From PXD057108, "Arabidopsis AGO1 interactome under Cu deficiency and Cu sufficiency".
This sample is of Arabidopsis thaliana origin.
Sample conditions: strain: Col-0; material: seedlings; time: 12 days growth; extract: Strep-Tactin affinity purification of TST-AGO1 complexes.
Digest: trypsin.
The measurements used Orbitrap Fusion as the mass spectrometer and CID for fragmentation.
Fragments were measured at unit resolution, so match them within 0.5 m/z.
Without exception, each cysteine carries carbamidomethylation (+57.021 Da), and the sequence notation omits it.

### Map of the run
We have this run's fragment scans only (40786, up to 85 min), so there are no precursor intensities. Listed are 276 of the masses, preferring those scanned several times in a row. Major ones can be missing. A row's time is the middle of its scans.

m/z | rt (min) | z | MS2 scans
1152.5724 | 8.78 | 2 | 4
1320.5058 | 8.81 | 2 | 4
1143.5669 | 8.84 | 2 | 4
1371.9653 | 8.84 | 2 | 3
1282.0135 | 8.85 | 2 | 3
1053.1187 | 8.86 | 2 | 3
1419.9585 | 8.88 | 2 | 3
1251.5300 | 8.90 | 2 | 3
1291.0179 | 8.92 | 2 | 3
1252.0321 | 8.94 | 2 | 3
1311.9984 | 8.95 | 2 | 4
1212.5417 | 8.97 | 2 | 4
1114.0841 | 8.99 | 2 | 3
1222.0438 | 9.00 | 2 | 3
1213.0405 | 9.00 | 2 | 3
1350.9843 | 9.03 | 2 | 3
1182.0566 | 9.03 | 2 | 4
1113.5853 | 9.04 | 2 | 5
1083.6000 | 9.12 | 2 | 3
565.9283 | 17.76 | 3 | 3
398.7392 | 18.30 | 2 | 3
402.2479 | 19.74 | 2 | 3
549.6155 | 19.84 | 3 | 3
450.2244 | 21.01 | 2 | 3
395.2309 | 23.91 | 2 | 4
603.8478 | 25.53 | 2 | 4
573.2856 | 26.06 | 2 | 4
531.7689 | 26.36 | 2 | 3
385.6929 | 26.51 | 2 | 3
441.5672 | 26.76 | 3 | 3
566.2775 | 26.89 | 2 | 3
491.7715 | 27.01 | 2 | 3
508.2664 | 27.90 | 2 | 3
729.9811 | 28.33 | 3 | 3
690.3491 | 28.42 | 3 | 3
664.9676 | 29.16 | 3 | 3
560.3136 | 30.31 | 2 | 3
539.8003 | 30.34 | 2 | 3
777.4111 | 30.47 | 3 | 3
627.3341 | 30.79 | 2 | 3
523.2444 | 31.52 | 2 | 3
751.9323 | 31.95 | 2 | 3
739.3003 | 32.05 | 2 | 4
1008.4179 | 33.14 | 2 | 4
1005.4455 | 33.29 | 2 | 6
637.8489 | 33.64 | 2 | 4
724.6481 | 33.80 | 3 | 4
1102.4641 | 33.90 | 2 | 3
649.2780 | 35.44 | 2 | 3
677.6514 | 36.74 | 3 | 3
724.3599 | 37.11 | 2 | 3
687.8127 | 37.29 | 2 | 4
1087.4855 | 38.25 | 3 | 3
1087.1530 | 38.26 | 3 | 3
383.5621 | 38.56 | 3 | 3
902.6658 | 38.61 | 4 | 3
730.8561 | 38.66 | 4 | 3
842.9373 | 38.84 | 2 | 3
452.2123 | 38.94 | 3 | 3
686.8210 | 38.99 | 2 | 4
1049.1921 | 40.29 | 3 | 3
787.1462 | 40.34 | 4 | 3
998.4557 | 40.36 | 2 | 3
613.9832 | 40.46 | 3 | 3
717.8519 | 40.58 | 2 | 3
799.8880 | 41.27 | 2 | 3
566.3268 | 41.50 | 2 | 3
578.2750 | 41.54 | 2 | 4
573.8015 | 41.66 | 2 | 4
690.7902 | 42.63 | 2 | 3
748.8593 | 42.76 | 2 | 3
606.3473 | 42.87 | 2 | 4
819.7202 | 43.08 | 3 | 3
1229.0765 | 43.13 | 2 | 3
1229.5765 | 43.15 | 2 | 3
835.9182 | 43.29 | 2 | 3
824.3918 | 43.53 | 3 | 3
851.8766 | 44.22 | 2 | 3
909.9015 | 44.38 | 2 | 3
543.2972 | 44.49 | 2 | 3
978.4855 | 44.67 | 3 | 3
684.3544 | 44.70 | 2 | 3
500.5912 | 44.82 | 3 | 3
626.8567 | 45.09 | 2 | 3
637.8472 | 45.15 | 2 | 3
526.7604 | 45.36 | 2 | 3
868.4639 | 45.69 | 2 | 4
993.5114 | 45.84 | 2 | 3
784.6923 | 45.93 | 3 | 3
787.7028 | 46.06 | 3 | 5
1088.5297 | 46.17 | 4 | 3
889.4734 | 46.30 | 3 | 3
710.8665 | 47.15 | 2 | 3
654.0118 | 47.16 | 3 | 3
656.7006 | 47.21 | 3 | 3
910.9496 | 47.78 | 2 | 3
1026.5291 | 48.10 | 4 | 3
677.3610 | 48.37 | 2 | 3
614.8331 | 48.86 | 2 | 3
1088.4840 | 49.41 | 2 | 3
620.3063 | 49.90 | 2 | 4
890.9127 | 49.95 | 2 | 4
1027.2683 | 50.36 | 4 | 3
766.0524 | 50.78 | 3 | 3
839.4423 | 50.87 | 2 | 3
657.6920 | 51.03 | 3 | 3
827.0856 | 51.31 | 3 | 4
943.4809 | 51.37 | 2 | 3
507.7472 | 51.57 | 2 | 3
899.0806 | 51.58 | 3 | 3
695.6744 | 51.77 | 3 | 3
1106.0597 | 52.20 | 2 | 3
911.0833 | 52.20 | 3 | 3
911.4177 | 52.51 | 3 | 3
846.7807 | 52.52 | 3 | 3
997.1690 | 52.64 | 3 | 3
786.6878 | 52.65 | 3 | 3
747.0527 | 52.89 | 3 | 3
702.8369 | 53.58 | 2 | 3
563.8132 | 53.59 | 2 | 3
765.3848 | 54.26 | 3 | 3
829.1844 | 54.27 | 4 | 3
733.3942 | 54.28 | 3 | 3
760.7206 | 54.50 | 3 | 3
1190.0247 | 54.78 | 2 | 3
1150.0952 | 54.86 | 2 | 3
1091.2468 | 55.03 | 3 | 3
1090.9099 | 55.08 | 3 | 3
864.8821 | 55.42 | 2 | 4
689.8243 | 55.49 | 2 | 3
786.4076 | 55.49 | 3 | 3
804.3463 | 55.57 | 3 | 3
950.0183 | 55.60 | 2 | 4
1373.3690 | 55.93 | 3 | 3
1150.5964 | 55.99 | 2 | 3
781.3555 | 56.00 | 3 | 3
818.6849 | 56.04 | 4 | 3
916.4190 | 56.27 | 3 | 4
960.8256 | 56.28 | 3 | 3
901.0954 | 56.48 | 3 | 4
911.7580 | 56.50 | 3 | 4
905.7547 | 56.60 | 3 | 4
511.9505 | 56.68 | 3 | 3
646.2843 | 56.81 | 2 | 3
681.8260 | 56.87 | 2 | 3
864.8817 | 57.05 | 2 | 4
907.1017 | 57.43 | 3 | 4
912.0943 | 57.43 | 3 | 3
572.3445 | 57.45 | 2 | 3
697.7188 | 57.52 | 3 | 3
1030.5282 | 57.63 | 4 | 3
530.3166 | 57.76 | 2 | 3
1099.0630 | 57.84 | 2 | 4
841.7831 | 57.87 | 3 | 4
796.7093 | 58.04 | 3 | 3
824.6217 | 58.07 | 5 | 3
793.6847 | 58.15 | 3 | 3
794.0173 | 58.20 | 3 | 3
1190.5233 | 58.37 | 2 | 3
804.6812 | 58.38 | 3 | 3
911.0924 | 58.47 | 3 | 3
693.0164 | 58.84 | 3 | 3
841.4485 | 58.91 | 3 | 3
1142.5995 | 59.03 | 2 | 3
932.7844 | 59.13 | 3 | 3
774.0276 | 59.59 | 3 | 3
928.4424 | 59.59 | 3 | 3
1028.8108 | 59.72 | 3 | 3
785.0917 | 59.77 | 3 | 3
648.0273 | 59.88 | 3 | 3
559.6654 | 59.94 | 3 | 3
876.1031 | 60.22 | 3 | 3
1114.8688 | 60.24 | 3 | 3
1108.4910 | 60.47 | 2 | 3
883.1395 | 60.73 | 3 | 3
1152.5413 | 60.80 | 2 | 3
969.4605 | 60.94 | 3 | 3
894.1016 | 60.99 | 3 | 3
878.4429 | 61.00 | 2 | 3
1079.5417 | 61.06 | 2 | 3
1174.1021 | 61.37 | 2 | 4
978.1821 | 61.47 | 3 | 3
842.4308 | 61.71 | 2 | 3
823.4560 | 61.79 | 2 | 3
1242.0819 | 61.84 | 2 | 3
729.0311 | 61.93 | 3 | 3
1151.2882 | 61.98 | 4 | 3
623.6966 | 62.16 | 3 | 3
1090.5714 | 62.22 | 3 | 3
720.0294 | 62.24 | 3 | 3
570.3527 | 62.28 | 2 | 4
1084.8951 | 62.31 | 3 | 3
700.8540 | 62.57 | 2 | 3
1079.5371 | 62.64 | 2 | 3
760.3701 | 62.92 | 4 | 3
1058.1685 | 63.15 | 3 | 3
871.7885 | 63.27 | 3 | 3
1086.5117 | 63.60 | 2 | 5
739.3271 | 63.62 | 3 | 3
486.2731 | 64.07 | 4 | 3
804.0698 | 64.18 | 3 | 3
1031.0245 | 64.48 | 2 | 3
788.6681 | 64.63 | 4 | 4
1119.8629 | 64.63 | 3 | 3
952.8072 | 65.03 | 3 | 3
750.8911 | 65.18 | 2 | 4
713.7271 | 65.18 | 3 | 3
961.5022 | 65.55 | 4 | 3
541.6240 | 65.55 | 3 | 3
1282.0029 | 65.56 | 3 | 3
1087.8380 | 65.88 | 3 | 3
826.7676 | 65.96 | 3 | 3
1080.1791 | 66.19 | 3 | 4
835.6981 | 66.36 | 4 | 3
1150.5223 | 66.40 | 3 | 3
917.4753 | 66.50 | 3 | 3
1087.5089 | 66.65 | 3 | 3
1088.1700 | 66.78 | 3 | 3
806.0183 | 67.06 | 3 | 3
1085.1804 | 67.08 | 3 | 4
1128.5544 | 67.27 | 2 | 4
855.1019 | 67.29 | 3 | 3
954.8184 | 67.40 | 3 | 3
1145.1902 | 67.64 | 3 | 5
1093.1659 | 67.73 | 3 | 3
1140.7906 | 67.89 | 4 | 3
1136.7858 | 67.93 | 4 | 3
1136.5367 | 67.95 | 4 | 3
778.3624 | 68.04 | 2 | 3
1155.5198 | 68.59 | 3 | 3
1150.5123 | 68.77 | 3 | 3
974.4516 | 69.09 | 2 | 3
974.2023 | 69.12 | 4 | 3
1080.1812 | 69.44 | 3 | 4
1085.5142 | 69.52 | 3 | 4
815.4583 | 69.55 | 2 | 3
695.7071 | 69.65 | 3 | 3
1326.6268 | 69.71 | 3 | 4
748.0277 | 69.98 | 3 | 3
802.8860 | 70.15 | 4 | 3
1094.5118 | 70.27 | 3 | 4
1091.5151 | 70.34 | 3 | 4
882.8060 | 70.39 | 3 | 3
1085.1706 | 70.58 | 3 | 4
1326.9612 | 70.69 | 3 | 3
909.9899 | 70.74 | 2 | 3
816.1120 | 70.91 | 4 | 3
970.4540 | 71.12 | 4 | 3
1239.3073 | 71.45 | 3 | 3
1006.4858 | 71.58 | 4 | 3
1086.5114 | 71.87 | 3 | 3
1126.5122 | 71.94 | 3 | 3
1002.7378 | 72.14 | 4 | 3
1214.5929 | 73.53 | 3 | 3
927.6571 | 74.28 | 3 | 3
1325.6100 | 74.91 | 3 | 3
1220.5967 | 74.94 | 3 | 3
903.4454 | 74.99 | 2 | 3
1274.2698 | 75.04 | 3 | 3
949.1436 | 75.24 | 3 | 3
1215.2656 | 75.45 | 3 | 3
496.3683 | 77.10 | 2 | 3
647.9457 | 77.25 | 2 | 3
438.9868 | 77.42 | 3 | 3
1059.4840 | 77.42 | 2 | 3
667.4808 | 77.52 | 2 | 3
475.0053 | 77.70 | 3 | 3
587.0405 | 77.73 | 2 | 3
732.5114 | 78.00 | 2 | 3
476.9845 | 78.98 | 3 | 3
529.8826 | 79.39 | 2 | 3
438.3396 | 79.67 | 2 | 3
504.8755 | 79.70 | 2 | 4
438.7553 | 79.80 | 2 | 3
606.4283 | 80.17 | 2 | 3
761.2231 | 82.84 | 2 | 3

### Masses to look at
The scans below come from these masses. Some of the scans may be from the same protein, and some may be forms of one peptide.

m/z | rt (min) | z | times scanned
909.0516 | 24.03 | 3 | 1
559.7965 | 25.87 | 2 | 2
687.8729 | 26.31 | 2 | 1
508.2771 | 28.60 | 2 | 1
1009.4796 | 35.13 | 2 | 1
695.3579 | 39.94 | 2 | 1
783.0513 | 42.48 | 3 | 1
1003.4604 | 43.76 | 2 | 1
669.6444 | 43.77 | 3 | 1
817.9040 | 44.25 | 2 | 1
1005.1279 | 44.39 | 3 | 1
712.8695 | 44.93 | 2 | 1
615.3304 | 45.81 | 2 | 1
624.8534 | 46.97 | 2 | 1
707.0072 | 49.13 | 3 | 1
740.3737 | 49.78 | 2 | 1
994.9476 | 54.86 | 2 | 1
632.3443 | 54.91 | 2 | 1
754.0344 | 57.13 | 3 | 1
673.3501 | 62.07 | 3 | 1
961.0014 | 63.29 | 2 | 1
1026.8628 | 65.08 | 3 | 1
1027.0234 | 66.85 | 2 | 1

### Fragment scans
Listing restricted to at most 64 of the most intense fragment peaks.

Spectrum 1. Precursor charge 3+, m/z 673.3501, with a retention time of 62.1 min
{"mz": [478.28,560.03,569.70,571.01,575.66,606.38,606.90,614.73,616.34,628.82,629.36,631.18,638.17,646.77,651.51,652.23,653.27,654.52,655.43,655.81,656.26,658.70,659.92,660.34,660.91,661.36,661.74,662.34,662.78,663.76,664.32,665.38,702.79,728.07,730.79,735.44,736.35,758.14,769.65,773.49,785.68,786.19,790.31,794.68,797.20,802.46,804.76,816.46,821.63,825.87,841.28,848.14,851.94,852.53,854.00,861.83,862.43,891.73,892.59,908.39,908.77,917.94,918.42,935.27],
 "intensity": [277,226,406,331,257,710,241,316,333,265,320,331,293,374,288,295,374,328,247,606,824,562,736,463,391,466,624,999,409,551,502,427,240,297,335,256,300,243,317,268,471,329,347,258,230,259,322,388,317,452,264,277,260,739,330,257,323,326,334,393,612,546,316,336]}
Possible identities:
  ALLAEALSSEAATLQTEDGK	90%
From: Pre-mRNA-processing protein 40C (PRP40C, Q9LT25)
Explained peaks:
  790.31 y7
  614.73 b13++
  735.44 b15++ +LQ
  786.19 b16++ +T

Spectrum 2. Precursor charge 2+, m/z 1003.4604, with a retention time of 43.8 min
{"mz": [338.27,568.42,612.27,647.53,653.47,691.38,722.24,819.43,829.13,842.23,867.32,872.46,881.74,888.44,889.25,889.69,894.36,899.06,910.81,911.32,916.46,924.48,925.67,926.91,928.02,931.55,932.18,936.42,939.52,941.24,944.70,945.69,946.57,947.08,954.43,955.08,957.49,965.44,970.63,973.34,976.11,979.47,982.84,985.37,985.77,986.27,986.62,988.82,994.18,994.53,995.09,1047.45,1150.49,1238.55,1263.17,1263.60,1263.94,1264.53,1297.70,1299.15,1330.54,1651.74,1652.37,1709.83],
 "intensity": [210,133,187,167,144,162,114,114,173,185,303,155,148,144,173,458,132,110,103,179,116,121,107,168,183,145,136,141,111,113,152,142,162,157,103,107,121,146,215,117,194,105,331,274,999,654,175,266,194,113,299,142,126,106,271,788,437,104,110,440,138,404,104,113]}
Possible identities:
  QLLDDASTDIDQHTDYR	99%
From: Pre-mRNA-processing protein 40C (PRP40C, Q9LT25)
Explained peaks:
  691.38 y5
  819.43 y6 +Q
  1047.45 y8 +ID
  1263.60 y10 +TD
  1651.74 y14
  939.52 y16++ +LL
  568.42 b5-NH3
  1297.70 b12-H2O
  338.27 y2 or b3-NH3
  916.46 y7-H2O or b16++
  994.53 prec-H2O++

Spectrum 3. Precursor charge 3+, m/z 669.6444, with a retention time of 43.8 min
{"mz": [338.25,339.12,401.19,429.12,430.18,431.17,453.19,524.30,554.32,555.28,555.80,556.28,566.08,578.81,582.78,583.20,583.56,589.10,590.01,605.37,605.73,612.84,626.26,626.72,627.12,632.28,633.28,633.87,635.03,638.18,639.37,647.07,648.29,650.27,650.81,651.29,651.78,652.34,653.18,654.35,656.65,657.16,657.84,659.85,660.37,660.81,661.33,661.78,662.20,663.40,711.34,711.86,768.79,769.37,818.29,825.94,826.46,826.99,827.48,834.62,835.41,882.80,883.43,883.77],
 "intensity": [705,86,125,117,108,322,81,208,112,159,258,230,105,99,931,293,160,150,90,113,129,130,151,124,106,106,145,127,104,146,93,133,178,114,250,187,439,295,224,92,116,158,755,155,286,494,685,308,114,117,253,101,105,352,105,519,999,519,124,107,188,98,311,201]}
Possible identities:
  QLLDDASTDIDQHTDYR at M+1	99%
From: Pre-mRNA-processing protein 40C (PRP40C, Q9LT25)
Explained peaks:
  338.25 y2 +YR
  453.19 y3 +D
  554.32 y4 +T
  524.30 y8++
  632.28 y10++ +TD
  711.34 y12++ +AS
  826.46 y14++ +DD
  882.80 y15++ +L

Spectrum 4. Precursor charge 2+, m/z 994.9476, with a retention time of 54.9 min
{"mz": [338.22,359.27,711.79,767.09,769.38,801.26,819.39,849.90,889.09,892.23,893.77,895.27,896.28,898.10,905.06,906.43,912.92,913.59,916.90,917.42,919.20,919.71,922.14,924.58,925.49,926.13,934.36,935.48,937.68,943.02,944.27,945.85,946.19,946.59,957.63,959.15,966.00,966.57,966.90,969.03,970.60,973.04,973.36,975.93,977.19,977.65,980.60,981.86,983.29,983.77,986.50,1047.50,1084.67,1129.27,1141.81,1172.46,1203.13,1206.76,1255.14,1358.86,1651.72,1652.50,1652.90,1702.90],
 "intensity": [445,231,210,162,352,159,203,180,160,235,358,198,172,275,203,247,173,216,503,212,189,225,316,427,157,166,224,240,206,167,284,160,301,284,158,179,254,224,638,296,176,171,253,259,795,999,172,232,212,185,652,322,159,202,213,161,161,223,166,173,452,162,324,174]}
Against scan 2, the neutral mass is about 17.03 Da lighter. The peaks in common include that scan's y6, y8 and y14.
Possible identities:
  (-17.03)-QLLDDASTDIDQHTDYR	90%
From: Pre-mRNA-processing protein 40C (PRP40C, Q9LT25)
Explained peaks:
  819.39 y6
  934.36 y7 +D
  1047.50 y8 +I
  711.79 y12++
  1651.72 y14 +DD
  917.42 y7-NH3
  338.22 y2 or b3

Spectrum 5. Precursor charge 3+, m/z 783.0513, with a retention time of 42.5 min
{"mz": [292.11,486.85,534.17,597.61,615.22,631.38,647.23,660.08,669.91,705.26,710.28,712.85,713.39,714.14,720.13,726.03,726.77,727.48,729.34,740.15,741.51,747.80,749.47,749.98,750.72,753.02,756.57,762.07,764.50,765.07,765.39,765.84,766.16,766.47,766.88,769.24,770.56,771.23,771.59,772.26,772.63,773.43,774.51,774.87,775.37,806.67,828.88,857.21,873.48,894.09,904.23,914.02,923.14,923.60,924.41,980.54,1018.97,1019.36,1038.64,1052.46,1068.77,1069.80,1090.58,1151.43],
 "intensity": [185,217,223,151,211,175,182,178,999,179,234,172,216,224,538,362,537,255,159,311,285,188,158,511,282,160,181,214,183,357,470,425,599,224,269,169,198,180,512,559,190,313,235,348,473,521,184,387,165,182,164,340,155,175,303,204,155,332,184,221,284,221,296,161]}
Possible identities:
  RYEQGSSDGGNKFDGLNLYVK	90%
From: Polyadenylate-binding protein 4 (PAB4, O22173)
Explained peaks:
  749.47 y6
  806.67 y7 +G
  1068.77 y9 +FD
  712.85 y13++
  770.56 y14++ +D
  857.21 y16++ +SS
  980.54 b9
  1151.43 b11 +GN
  714.14 b13++ +KF
  771.59 b14++ +D
  631.38 b12-H2O++
  292.11 a2
  1069.80 y9 iso1

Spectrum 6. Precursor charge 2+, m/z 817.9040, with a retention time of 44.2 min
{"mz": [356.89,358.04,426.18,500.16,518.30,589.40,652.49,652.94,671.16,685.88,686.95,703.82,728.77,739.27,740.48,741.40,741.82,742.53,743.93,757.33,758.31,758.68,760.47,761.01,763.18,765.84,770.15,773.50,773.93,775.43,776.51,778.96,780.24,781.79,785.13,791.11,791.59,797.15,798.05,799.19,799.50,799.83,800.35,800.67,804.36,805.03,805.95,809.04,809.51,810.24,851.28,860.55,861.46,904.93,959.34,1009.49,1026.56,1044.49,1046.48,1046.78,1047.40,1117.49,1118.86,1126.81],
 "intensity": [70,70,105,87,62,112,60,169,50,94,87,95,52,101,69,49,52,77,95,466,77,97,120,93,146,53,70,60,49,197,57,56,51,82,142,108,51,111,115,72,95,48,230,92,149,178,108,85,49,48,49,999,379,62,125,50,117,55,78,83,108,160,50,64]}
Possible identities:
  AMESVASVPSADLTEK	90%
From: Pre-mRNA-processing protein 40C (PRP40C, Q9LT25)
Explained peaks:
  763.18 y7
  860.55 y8 +P
  1046.48 y10 +SV
  1117.49 y11 +A
  652.49 y13++ +SV
  518.30 b5
  589.40 b6 +A
  775.43 b8 +SV
  500.16 b5-H2O
  757.33 b8-H2O
  959.34 y9 or b10
  809.04 prec-H2O++
  758.31 b8-H2O iso1
  776.51 b8 iso1
  861.46 y8 iso1

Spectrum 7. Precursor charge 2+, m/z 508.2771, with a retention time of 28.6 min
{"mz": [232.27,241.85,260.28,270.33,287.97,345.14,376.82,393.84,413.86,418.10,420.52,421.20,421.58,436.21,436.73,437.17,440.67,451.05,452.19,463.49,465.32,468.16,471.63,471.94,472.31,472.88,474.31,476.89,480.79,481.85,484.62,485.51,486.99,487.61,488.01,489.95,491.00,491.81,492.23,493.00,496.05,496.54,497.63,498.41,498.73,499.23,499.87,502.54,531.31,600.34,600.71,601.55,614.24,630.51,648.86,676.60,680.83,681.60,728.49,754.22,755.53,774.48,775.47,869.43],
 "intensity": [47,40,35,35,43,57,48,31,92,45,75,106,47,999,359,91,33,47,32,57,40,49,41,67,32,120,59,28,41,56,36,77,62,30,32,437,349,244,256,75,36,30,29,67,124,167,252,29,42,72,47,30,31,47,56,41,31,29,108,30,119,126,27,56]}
Possible identities:
  SSIQDPQLK	90%
From: Protein BONZAI 1 (C24_LOCUS26319, A0A5S9YGD6)
Explained peaks:
  485.51 y4
  728.49 y6 +QD
  421.20 y7++ +I
  531.31 b5
  869.43 b8 +PQL
  270.33 b3-H2O
  499.23 prec-H2O++

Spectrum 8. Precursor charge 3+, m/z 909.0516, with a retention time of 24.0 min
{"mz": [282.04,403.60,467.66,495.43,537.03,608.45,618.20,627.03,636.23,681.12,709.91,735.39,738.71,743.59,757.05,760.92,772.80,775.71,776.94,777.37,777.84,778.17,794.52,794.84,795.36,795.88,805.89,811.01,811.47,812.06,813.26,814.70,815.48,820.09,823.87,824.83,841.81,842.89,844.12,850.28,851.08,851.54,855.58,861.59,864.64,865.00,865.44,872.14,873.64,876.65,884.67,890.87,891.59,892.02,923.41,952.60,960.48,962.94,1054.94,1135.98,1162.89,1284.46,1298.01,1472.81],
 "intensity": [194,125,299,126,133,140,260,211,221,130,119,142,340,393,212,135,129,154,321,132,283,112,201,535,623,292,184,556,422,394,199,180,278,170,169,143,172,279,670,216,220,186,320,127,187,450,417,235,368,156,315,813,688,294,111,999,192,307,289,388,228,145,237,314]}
Possible identities: unknown

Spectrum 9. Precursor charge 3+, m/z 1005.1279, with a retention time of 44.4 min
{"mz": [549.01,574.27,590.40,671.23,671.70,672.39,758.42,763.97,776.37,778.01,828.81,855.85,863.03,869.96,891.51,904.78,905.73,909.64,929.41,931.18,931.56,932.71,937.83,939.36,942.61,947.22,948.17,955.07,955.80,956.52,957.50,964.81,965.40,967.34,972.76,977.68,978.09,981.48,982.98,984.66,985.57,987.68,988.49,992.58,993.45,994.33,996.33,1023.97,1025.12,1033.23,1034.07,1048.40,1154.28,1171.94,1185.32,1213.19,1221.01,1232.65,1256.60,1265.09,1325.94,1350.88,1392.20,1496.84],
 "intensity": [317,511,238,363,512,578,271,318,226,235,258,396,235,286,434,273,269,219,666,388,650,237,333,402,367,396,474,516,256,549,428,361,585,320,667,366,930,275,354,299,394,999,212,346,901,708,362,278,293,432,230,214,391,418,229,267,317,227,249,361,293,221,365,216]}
Possible identities:
  ETKNETQNGDISSLNNSSYPYPPNMGR	60%
  another sequence or form	40%
From: Probable WRKY transcription factor 20 (WRKY20, Q93WV0), if the peptide is right
Explained peaks:
  574.27 y5
  671.23 y6 +P
  931.56 y8 +PY
  1496.84 y13
  1171.94 b21++
  1221.01 b22++ +P
  932.71 y8 iso1

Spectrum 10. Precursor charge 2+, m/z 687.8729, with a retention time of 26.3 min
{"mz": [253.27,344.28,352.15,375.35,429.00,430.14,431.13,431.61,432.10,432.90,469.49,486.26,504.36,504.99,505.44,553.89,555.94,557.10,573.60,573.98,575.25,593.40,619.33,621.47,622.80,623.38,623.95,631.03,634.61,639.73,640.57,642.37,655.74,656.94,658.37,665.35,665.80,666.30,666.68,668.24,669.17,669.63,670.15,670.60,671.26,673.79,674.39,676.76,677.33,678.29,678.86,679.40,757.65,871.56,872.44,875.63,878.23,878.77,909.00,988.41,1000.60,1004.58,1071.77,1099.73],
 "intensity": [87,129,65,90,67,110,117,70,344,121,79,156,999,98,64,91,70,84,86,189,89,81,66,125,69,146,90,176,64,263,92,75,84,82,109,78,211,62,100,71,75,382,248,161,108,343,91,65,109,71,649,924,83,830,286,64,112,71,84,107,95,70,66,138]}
Possible identities:
  IRVQTSADEVTR	99%
From: NADH dehydrogenase [ubiquinone] iron-sulfur protein 3 (NAD9, Q95748)
Explained peaks:
  375.35 y3 +VTR
  504.36 y4 +E
  619.33 y5 +D
  871.56 b8
  1000.60 b9 +E
  1099.73 b10 +V
  486.26 y4-H2O
  253.27 b2-NH3
  352.15 b3-NH3
  469.49 a4
  1071.77 a10
  678.86 prec-H2O++
  872.44 b8 iso1

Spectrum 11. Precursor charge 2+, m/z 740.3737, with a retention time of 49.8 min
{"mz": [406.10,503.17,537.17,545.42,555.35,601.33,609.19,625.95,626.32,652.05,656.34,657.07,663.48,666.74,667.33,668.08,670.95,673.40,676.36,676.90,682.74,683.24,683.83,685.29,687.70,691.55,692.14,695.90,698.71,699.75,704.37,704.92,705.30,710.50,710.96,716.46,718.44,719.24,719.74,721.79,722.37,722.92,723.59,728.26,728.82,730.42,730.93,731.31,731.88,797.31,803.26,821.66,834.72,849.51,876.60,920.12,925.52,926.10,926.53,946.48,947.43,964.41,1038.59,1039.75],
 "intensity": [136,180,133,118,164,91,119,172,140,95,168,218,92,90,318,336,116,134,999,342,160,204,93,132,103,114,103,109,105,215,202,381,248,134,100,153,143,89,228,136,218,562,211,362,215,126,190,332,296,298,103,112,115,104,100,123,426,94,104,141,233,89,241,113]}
Possible identities:
  AGPSELQSFSESLK	90%
From: E3 ubiquitin-protein ligase RHF2A (RHF2A, Q9ZT42)
Explained peaks:
  710.50 y6
  797.31 y7 +S
  925.52 y8 +Q
  1038.59 y9 +L
  676.36 y12++ +PSE
  704.92 y13++ +G
  555.35 b6
  683.24 b7 +Q
  537.17 b6-H2O
  731.31 prec-H2O++
  1039.75 y9 iso1

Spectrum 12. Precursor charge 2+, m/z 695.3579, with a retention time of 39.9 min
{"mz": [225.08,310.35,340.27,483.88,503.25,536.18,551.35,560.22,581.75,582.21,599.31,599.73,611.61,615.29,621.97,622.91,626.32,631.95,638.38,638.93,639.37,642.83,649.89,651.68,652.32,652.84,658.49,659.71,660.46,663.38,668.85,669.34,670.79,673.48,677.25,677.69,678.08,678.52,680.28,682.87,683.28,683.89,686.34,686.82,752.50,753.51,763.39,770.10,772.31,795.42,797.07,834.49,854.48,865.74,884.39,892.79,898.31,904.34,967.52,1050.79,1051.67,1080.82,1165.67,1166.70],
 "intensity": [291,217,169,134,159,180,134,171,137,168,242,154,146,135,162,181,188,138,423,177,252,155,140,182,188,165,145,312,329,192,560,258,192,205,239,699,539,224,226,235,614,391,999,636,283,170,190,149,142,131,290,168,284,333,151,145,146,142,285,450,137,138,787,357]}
Possible identities:
  SHDGQITDIIYK	99%
From: Probable WRKY transcription factor 20 (WRKY20, Q93WV0)
Explained peaks:
  310.35 y2 +YK
  752.50 y6
  865.74 y7 +I
  1050.79 y9 +GQ
  1165.67 y10 +D
  225.08 b2 +SH
  340.27 b3 +D
  638.38 b6 +GQI
  854.48 b8 +TD
  967.52 b9 +I
  686.34 prec-H2O++
  753.51 y6 iso1
  1051.67 y9 iso1
  1166.70 y10 iso1

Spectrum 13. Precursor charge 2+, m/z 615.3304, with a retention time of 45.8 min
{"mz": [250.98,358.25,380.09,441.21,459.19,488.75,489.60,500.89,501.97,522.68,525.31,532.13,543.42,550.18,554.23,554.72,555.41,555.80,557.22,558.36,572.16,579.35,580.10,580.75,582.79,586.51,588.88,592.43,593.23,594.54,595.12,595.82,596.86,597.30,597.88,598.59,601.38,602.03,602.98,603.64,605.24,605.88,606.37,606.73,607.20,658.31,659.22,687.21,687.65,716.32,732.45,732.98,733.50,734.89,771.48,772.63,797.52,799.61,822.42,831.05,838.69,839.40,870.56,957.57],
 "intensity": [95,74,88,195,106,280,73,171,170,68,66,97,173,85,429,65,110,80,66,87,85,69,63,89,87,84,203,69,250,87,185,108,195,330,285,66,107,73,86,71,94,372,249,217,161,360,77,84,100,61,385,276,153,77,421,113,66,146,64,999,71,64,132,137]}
Possible identities:
  NASSVLDPLSAR	99%
From: Protein BONZAI 1 (C24_LOCUS26319, A0A5S9YGD6)
Explained peaks:
  543.42 y5
  658.31 y6 +D
  771.48 y7 +L
  870.56 y8 +V
  957.57 y9 +S
  558.36 y11++ +AS
  459.19 b5
  525.31 y5-H2O
  441.21 b5-H2O
  554.23 b6-H2O
  605.88 prec-H2O++
  659.22 y6 iso1
  772.63 y7 iso1

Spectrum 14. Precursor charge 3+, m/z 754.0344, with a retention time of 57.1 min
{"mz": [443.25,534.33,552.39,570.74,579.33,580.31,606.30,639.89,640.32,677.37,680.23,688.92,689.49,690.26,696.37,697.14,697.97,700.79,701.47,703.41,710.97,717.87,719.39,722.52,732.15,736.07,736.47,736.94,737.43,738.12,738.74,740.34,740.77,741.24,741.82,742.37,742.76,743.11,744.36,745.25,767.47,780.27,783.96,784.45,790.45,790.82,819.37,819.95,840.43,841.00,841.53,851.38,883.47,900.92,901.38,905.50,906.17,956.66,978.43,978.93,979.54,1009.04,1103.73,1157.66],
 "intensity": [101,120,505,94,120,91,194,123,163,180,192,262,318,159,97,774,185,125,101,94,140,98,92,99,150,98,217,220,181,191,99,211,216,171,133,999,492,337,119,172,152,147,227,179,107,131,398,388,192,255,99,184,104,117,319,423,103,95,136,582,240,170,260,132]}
Possible identities:
  SSEFEFRPPASNMVYAELGK at M+1	45%
  another sequence or form	55%
From: Probable WRKY transcription factor 20 (WRKY20, Q93WV0), if the peptide is right
Explained peaks:
  680.23 y6
  640.32 y12++
  688.92 y13++ +P
  840.43 y15++ +FR
  978.93 y17++ +FE
  883.47 b7
  740.77 b13++
  790.45 b14++ +V

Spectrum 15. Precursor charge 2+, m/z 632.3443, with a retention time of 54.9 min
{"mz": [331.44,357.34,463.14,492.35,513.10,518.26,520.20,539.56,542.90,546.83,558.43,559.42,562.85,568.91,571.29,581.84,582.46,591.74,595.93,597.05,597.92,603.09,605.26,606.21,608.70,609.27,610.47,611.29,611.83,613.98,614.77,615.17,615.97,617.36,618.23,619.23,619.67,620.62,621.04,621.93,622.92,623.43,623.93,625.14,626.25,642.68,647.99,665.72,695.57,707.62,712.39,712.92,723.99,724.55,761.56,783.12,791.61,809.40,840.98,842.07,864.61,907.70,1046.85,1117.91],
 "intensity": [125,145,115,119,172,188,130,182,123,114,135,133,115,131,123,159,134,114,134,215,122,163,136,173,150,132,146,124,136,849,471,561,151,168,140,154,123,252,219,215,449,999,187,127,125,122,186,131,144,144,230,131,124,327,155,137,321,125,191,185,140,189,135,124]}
Possible identities:
  CPVSISIAAFAK	90%
From: mRNA export factor GLE1 (GLE1, Q0WPZ7)
Explained peaks:
  907.70 y9
  357.34 b3 +CPV
  623.43 prec-H2O++

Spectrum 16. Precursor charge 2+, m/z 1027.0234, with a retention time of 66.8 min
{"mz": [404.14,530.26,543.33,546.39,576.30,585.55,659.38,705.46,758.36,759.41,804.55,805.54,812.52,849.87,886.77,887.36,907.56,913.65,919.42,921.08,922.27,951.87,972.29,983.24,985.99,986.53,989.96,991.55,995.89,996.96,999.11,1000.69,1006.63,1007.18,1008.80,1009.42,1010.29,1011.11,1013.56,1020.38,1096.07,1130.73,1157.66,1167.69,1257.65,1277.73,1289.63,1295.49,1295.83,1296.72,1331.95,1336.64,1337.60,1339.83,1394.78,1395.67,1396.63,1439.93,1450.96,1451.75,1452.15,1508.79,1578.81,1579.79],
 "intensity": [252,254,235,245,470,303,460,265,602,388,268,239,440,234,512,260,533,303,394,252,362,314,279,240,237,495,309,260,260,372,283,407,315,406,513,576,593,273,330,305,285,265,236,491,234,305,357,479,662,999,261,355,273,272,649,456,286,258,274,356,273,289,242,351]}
Possible identities:
  AAGFQALVQFTDVETASAAR	99%
From: Polypyrimidine tract-binding protein homolog 1 (PTB, Q9MAC5)
Explained peaks:
  404.14 y4
  576.30 y6 +TA
  705.46 y7 +E
  804.55 y8 +V
  919.42 y9 +D
  1020.38 y10 +T
  1167.69 y11 +F
  1295.83 y12 +Q
  1394.78 y13 +V
  991.55 y19++
  546.39 b6
  659.38 b7 +L
  758.36 b8 +V
  1578.81 y15 or b15
  1395.67 y13 iso1

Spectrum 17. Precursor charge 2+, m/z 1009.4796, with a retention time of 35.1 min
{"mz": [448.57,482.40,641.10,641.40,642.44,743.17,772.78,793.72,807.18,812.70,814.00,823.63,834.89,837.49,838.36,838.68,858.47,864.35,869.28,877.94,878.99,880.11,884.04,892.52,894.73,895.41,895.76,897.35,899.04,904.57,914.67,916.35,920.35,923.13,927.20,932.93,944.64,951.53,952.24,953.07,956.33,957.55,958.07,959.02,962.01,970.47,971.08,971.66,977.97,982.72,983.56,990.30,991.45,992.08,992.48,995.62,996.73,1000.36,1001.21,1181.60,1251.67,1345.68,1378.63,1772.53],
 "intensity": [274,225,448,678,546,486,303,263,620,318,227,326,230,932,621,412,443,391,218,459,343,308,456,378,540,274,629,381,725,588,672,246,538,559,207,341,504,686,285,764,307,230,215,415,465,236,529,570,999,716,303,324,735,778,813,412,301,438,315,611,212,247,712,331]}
Possible identities:
  LHDSGMPVSSTITSEANSGK	90%
From: Pre-mRNA-processing protein 40C (PRP40C, Q9LT25)
Explained peaks:
  793.72 y8
  1181.60 y12
  953.07 y19++
  641.40 b6
  837.49 b8 +PV
  482.40 a5
  1000.36 prec-H2O++
  838.36 b8 iso1

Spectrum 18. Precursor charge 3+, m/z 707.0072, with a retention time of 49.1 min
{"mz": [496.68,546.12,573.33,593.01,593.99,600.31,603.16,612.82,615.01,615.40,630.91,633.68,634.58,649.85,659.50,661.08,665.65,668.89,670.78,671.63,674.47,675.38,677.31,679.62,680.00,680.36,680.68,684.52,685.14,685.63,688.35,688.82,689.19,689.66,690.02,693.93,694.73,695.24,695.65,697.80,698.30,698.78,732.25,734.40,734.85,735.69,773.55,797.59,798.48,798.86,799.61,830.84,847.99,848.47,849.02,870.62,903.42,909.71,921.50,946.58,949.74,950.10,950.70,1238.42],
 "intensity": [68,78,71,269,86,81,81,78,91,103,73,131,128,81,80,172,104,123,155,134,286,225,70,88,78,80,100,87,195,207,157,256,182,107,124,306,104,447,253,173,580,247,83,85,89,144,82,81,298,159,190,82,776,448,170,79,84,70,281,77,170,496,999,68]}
Possible identities:
  GYGFVQFDTEDSAKNAIEK	99%
From: Polyadenylate-binding protein 4 (PAB4, O22173)
Explained peaks:
  603.16 y11++
  661.08 y12++ +D
  734.85 y13++ +F
  798.48 y14++ +Q
  847.99 y15++ +V
  921.50 y16++ +F
  950.10 y17++ +G
  773.55 y7 or b14++

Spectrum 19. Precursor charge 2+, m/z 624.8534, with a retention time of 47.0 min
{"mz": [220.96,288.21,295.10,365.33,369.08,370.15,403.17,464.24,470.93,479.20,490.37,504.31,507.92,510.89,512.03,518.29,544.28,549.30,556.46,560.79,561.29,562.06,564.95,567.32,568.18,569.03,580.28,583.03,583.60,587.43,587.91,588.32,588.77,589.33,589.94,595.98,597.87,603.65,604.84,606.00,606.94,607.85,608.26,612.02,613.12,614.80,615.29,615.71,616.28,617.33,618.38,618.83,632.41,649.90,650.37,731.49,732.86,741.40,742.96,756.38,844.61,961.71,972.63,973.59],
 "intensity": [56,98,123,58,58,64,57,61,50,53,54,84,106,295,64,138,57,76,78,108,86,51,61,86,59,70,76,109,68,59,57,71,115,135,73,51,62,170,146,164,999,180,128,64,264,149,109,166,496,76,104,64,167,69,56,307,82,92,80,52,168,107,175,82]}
Possible identities:
  LYGALVQTDIR	99%
From: mRNA export factor GLE1 (GLE1, Q0WPZ7)
Explained peaks:
  288.21 y2 +IR
  403.17 y3 +D
  504.31 y4 +T
  632.41 y5 +Q
  731.49 y6 +V
  844.61 y7 +L
  972.63 y9 +GA
  518.29 b5
  961.71 b9
  490.37 a5
  616.28 prec-H2O++
  973.59 y9 iso1

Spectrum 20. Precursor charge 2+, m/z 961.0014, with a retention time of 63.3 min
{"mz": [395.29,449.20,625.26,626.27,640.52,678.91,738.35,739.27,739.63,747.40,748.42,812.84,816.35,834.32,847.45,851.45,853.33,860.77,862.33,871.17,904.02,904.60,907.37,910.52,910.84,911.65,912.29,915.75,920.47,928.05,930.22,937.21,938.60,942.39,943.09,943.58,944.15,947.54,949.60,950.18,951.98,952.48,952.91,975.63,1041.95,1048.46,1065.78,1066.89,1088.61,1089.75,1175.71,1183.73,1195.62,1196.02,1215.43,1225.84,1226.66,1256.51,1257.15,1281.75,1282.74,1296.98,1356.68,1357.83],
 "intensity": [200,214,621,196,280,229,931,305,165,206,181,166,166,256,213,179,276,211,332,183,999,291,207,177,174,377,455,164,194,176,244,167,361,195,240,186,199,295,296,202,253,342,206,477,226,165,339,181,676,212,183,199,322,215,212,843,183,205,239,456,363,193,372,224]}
Possible identities:
  VVVQTLSEVDILDDGYR	99%
From: Probable WRKY transcription factor 20 (WRKY20, Q93WV0)
Explained peaks:
  395.29 y3 +GYR
  625.26 y5 +DD
  738.35 y6 +L
  851.45 y7 +I
  1065.78 y9 +VD
  1281.75 y11 +SE
  862.33 y15++
  911.65 y16++ +V
  640.52 b6
  1183.73 b11
  1296.98 b12 +L
  949.60 y8-NH3
  952.48 prec-H2O++
  626.27 y5 iso1
  739.27 y6 iso1
  1066.89 y9 iso1
  1282.74 y11 iso1

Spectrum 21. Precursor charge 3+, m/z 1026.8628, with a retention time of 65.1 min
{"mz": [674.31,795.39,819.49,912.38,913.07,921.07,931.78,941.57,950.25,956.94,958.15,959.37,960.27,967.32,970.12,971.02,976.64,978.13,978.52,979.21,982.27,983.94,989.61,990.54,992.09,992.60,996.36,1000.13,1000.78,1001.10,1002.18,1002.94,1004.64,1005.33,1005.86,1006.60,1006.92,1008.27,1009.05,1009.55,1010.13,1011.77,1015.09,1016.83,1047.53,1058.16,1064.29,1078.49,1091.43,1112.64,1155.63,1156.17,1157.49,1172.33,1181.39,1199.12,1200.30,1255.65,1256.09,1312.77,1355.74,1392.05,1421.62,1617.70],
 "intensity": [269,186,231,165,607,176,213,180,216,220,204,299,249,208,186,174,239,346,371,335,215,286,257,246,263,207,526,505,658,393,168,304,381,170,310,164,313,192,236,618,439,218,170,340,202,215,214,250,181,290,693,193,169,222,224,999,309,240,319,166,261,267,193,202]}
Possible identities:
  ALLAEALSSEAATLQ(+0.98)TEDGKTALNSWSTAK	50%
  ALLAEALSSEAATLQTEDGKTALN(+0.98)SWSTAK	25%
  another sequence or form	25%
Too few site-determining ions to place the modification firmly.
From: Pre-mRNA-processing protein 40C (PRP40C, Q9LT25), if the peptide is right
Explained peaks for the first candidate:
  1078.49 y10
  976.64 y18++
  1047.53 y20++ +AA
  1155.63 y22++ +SE
  1199.12 y23++ +S
  1256.09 y24++ +L
  1355.74 y26++ +EA
  1000.78 b20++
  992.09 b20-H2O++

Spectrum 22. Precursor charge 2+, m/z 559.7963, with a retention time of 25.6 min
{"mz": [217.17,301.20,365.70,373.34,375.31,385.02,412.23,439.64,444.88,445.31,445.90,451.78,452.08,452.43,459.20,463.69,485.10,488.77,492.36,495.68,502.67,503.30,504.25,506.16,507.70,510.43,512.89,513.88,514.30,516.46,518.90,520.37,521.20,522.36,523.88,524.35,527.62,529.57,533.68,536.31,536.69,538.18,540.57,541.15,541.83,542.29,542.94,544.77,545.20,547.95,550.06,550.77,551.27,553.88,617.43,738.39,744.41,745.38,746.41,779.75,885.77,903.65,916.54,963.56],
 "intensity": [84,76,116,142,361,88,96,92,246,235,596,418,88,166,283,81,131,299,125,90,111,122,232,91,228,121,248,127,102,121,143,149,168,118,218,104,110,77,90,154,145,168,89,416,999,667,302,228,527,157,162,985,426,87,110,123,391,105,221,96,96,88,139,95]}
Possible identities:
  SERELELSR	99%
From: Polyadenylate-binding protein 4 (PAB4, O22173)
Explained peaks:
  375.31 y3 +LSR
  504.25 y4 +E
  617.43 y5 +L
  746.41 y6 +E
  451.78 y7++ +R
  516.46 y8++ +E
  217.17 b2 +SE
  373.34 b3 +R
  744.41 b6 +ELE
  550.77 prec-H2O++
  745.38 b6 iso1

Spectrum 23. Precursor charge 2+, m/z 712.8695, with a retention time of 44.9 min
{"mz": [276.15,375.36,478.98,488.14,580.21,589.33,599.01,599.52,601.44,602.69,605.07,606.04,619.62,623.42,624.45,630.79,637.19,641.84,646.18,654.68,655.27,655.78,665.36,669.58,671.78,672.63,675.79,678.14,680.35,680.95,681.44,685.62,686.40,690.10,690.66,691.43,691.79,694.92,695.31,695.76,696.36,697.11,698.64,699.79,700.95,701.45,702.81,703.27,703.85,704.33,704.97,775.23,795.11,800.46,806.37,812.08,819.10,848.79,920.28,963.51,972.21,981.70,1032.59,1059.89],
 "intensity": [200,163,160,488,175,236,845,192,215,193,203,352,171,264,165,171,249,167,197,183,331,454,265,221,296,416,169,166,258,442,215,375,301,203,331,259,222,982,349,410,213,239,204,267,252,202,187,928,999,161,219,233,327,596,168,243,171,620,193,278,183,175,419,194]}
Possible identities:
  EASSSYQALLVEK	99%
From: Pre-mRNA-processing protein 40C (PRP40C, Q9LT25)
Explained peaks:
  276.15 y2 +EK
  488.14 y4 +LV
  601.44 y5 +L
  672.63 y6 +A
  800.46 y7 +Q
  963.51 y8 +Y
  806.37 b8-H2O
  920.28 b9-NH3
  375.36 y3 or b4
  703.85 prec-H2O++

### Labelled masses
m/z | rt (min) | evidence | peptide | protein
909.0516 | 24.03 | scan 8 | no label | -
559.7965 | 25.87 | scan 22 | SERELELSR | PAB4
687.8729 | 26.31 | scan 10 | IRVQTSADEVTR | NAD9
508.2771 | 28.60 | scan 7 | SSIQDPQLK | Protein BONZAI 1 (A0A5S9YGD6)
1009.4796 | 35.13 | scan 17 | LHDSGMPVSSTITSEANSGK | PRP40C
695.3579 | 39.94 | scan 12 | SHDGQITDIIYK | WRKY20
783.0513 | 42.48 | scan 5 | RYEQGSSDGGNKFDGLNLYVK | PAB4
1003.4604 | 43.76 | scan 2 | QLLDDASTDIDQHTDYR | PRP40C
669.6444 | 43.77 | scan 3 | QLLDDASTDIDQHTDYR at M+1 | PRP40C
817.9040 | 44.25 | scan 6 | AMESVASVPSADLTEK | PRP40C
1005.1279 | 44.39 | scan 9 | ETKNETQNGDISSLNNSSYPYPPNMGR (uncertain) | WRKY20, if the peptide is right
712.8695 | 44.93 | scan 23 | EASSSYQALLVEK | PRP40C
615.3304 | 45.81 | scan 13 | NASSVLDPLSAR | Protein BONZAI 1 (A0A5S9YGD6)
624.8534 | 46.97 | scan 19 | LYGALVQTDIR | GLE1
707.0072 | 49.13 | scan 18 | GYGFVQFDTEDSAKNAIEK | PAB4
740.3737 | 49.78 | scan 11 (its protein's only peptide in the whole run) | AGPSELQSFSESLK | RHF2A (rests on one peptide)
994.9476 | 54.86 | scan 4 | (-17.03)-QLLDDASTDIDQHTDYR | PRP40C
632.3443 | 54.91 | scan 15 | CPVSISIAAFAK | GLE1
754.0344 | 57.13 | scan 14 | SSEFEFRPPASNMVYAELGK at M+1 (only a guess) | WRKY20, if the peptide is right
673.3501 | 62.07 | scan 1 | ALLAEALSSEAATLQTEDGK | PRP40C
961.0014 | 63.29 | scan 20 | VVVQTLSEVDILDDGYR | WRKY20
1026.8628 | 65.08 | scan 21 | ALLAEALSSEAATLQ(+0.98)TEDGKTALNSWSTAK (only a guess) | PRP40C, if the peptide is right
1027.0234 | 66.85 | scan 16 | AAGFQALVQFTDVETASAAR | PTB

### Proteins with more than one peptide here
- Scans 1, 2, 3, 4, 6, 17 and 23: 5 peptides of Pre-mRNA-processing protein 40C (PRP40C, Q9LT25). These scans cover residues 340-355, 394-413, 531-547, 693-705 and 759-778 of its 835 residues. Scan 21 may belong here too.
- Scans 5, 18 and 22: 3 peptides of Polyadenylate-binding protein 4 (PAB4, O22173). These scans cover residues 175-193 and 304-333 of its 662 residues.
- Scans 7 and 13: 2 peptides of Protein BONZAI 1 (C24_LOCUS26319, A0A5S9YGD6). These scans cover residues 226-237 and 310-318 of its 1350 residues.
- Scans 12 and 20: 2 peptides of Probable WRKY transcription factor 20 (WRKY20, Q93WV0). These scans cover residues 250-261 and 369-385 of its 557 residues. Scans 9 and 14 may belong here too.
- Scans 15 and 19: 2 peptides of mRNA export factor GLE1 (GLE1, Q0WPZ7). These scans cover residues 387-398 and 467-477 of its 611 residues.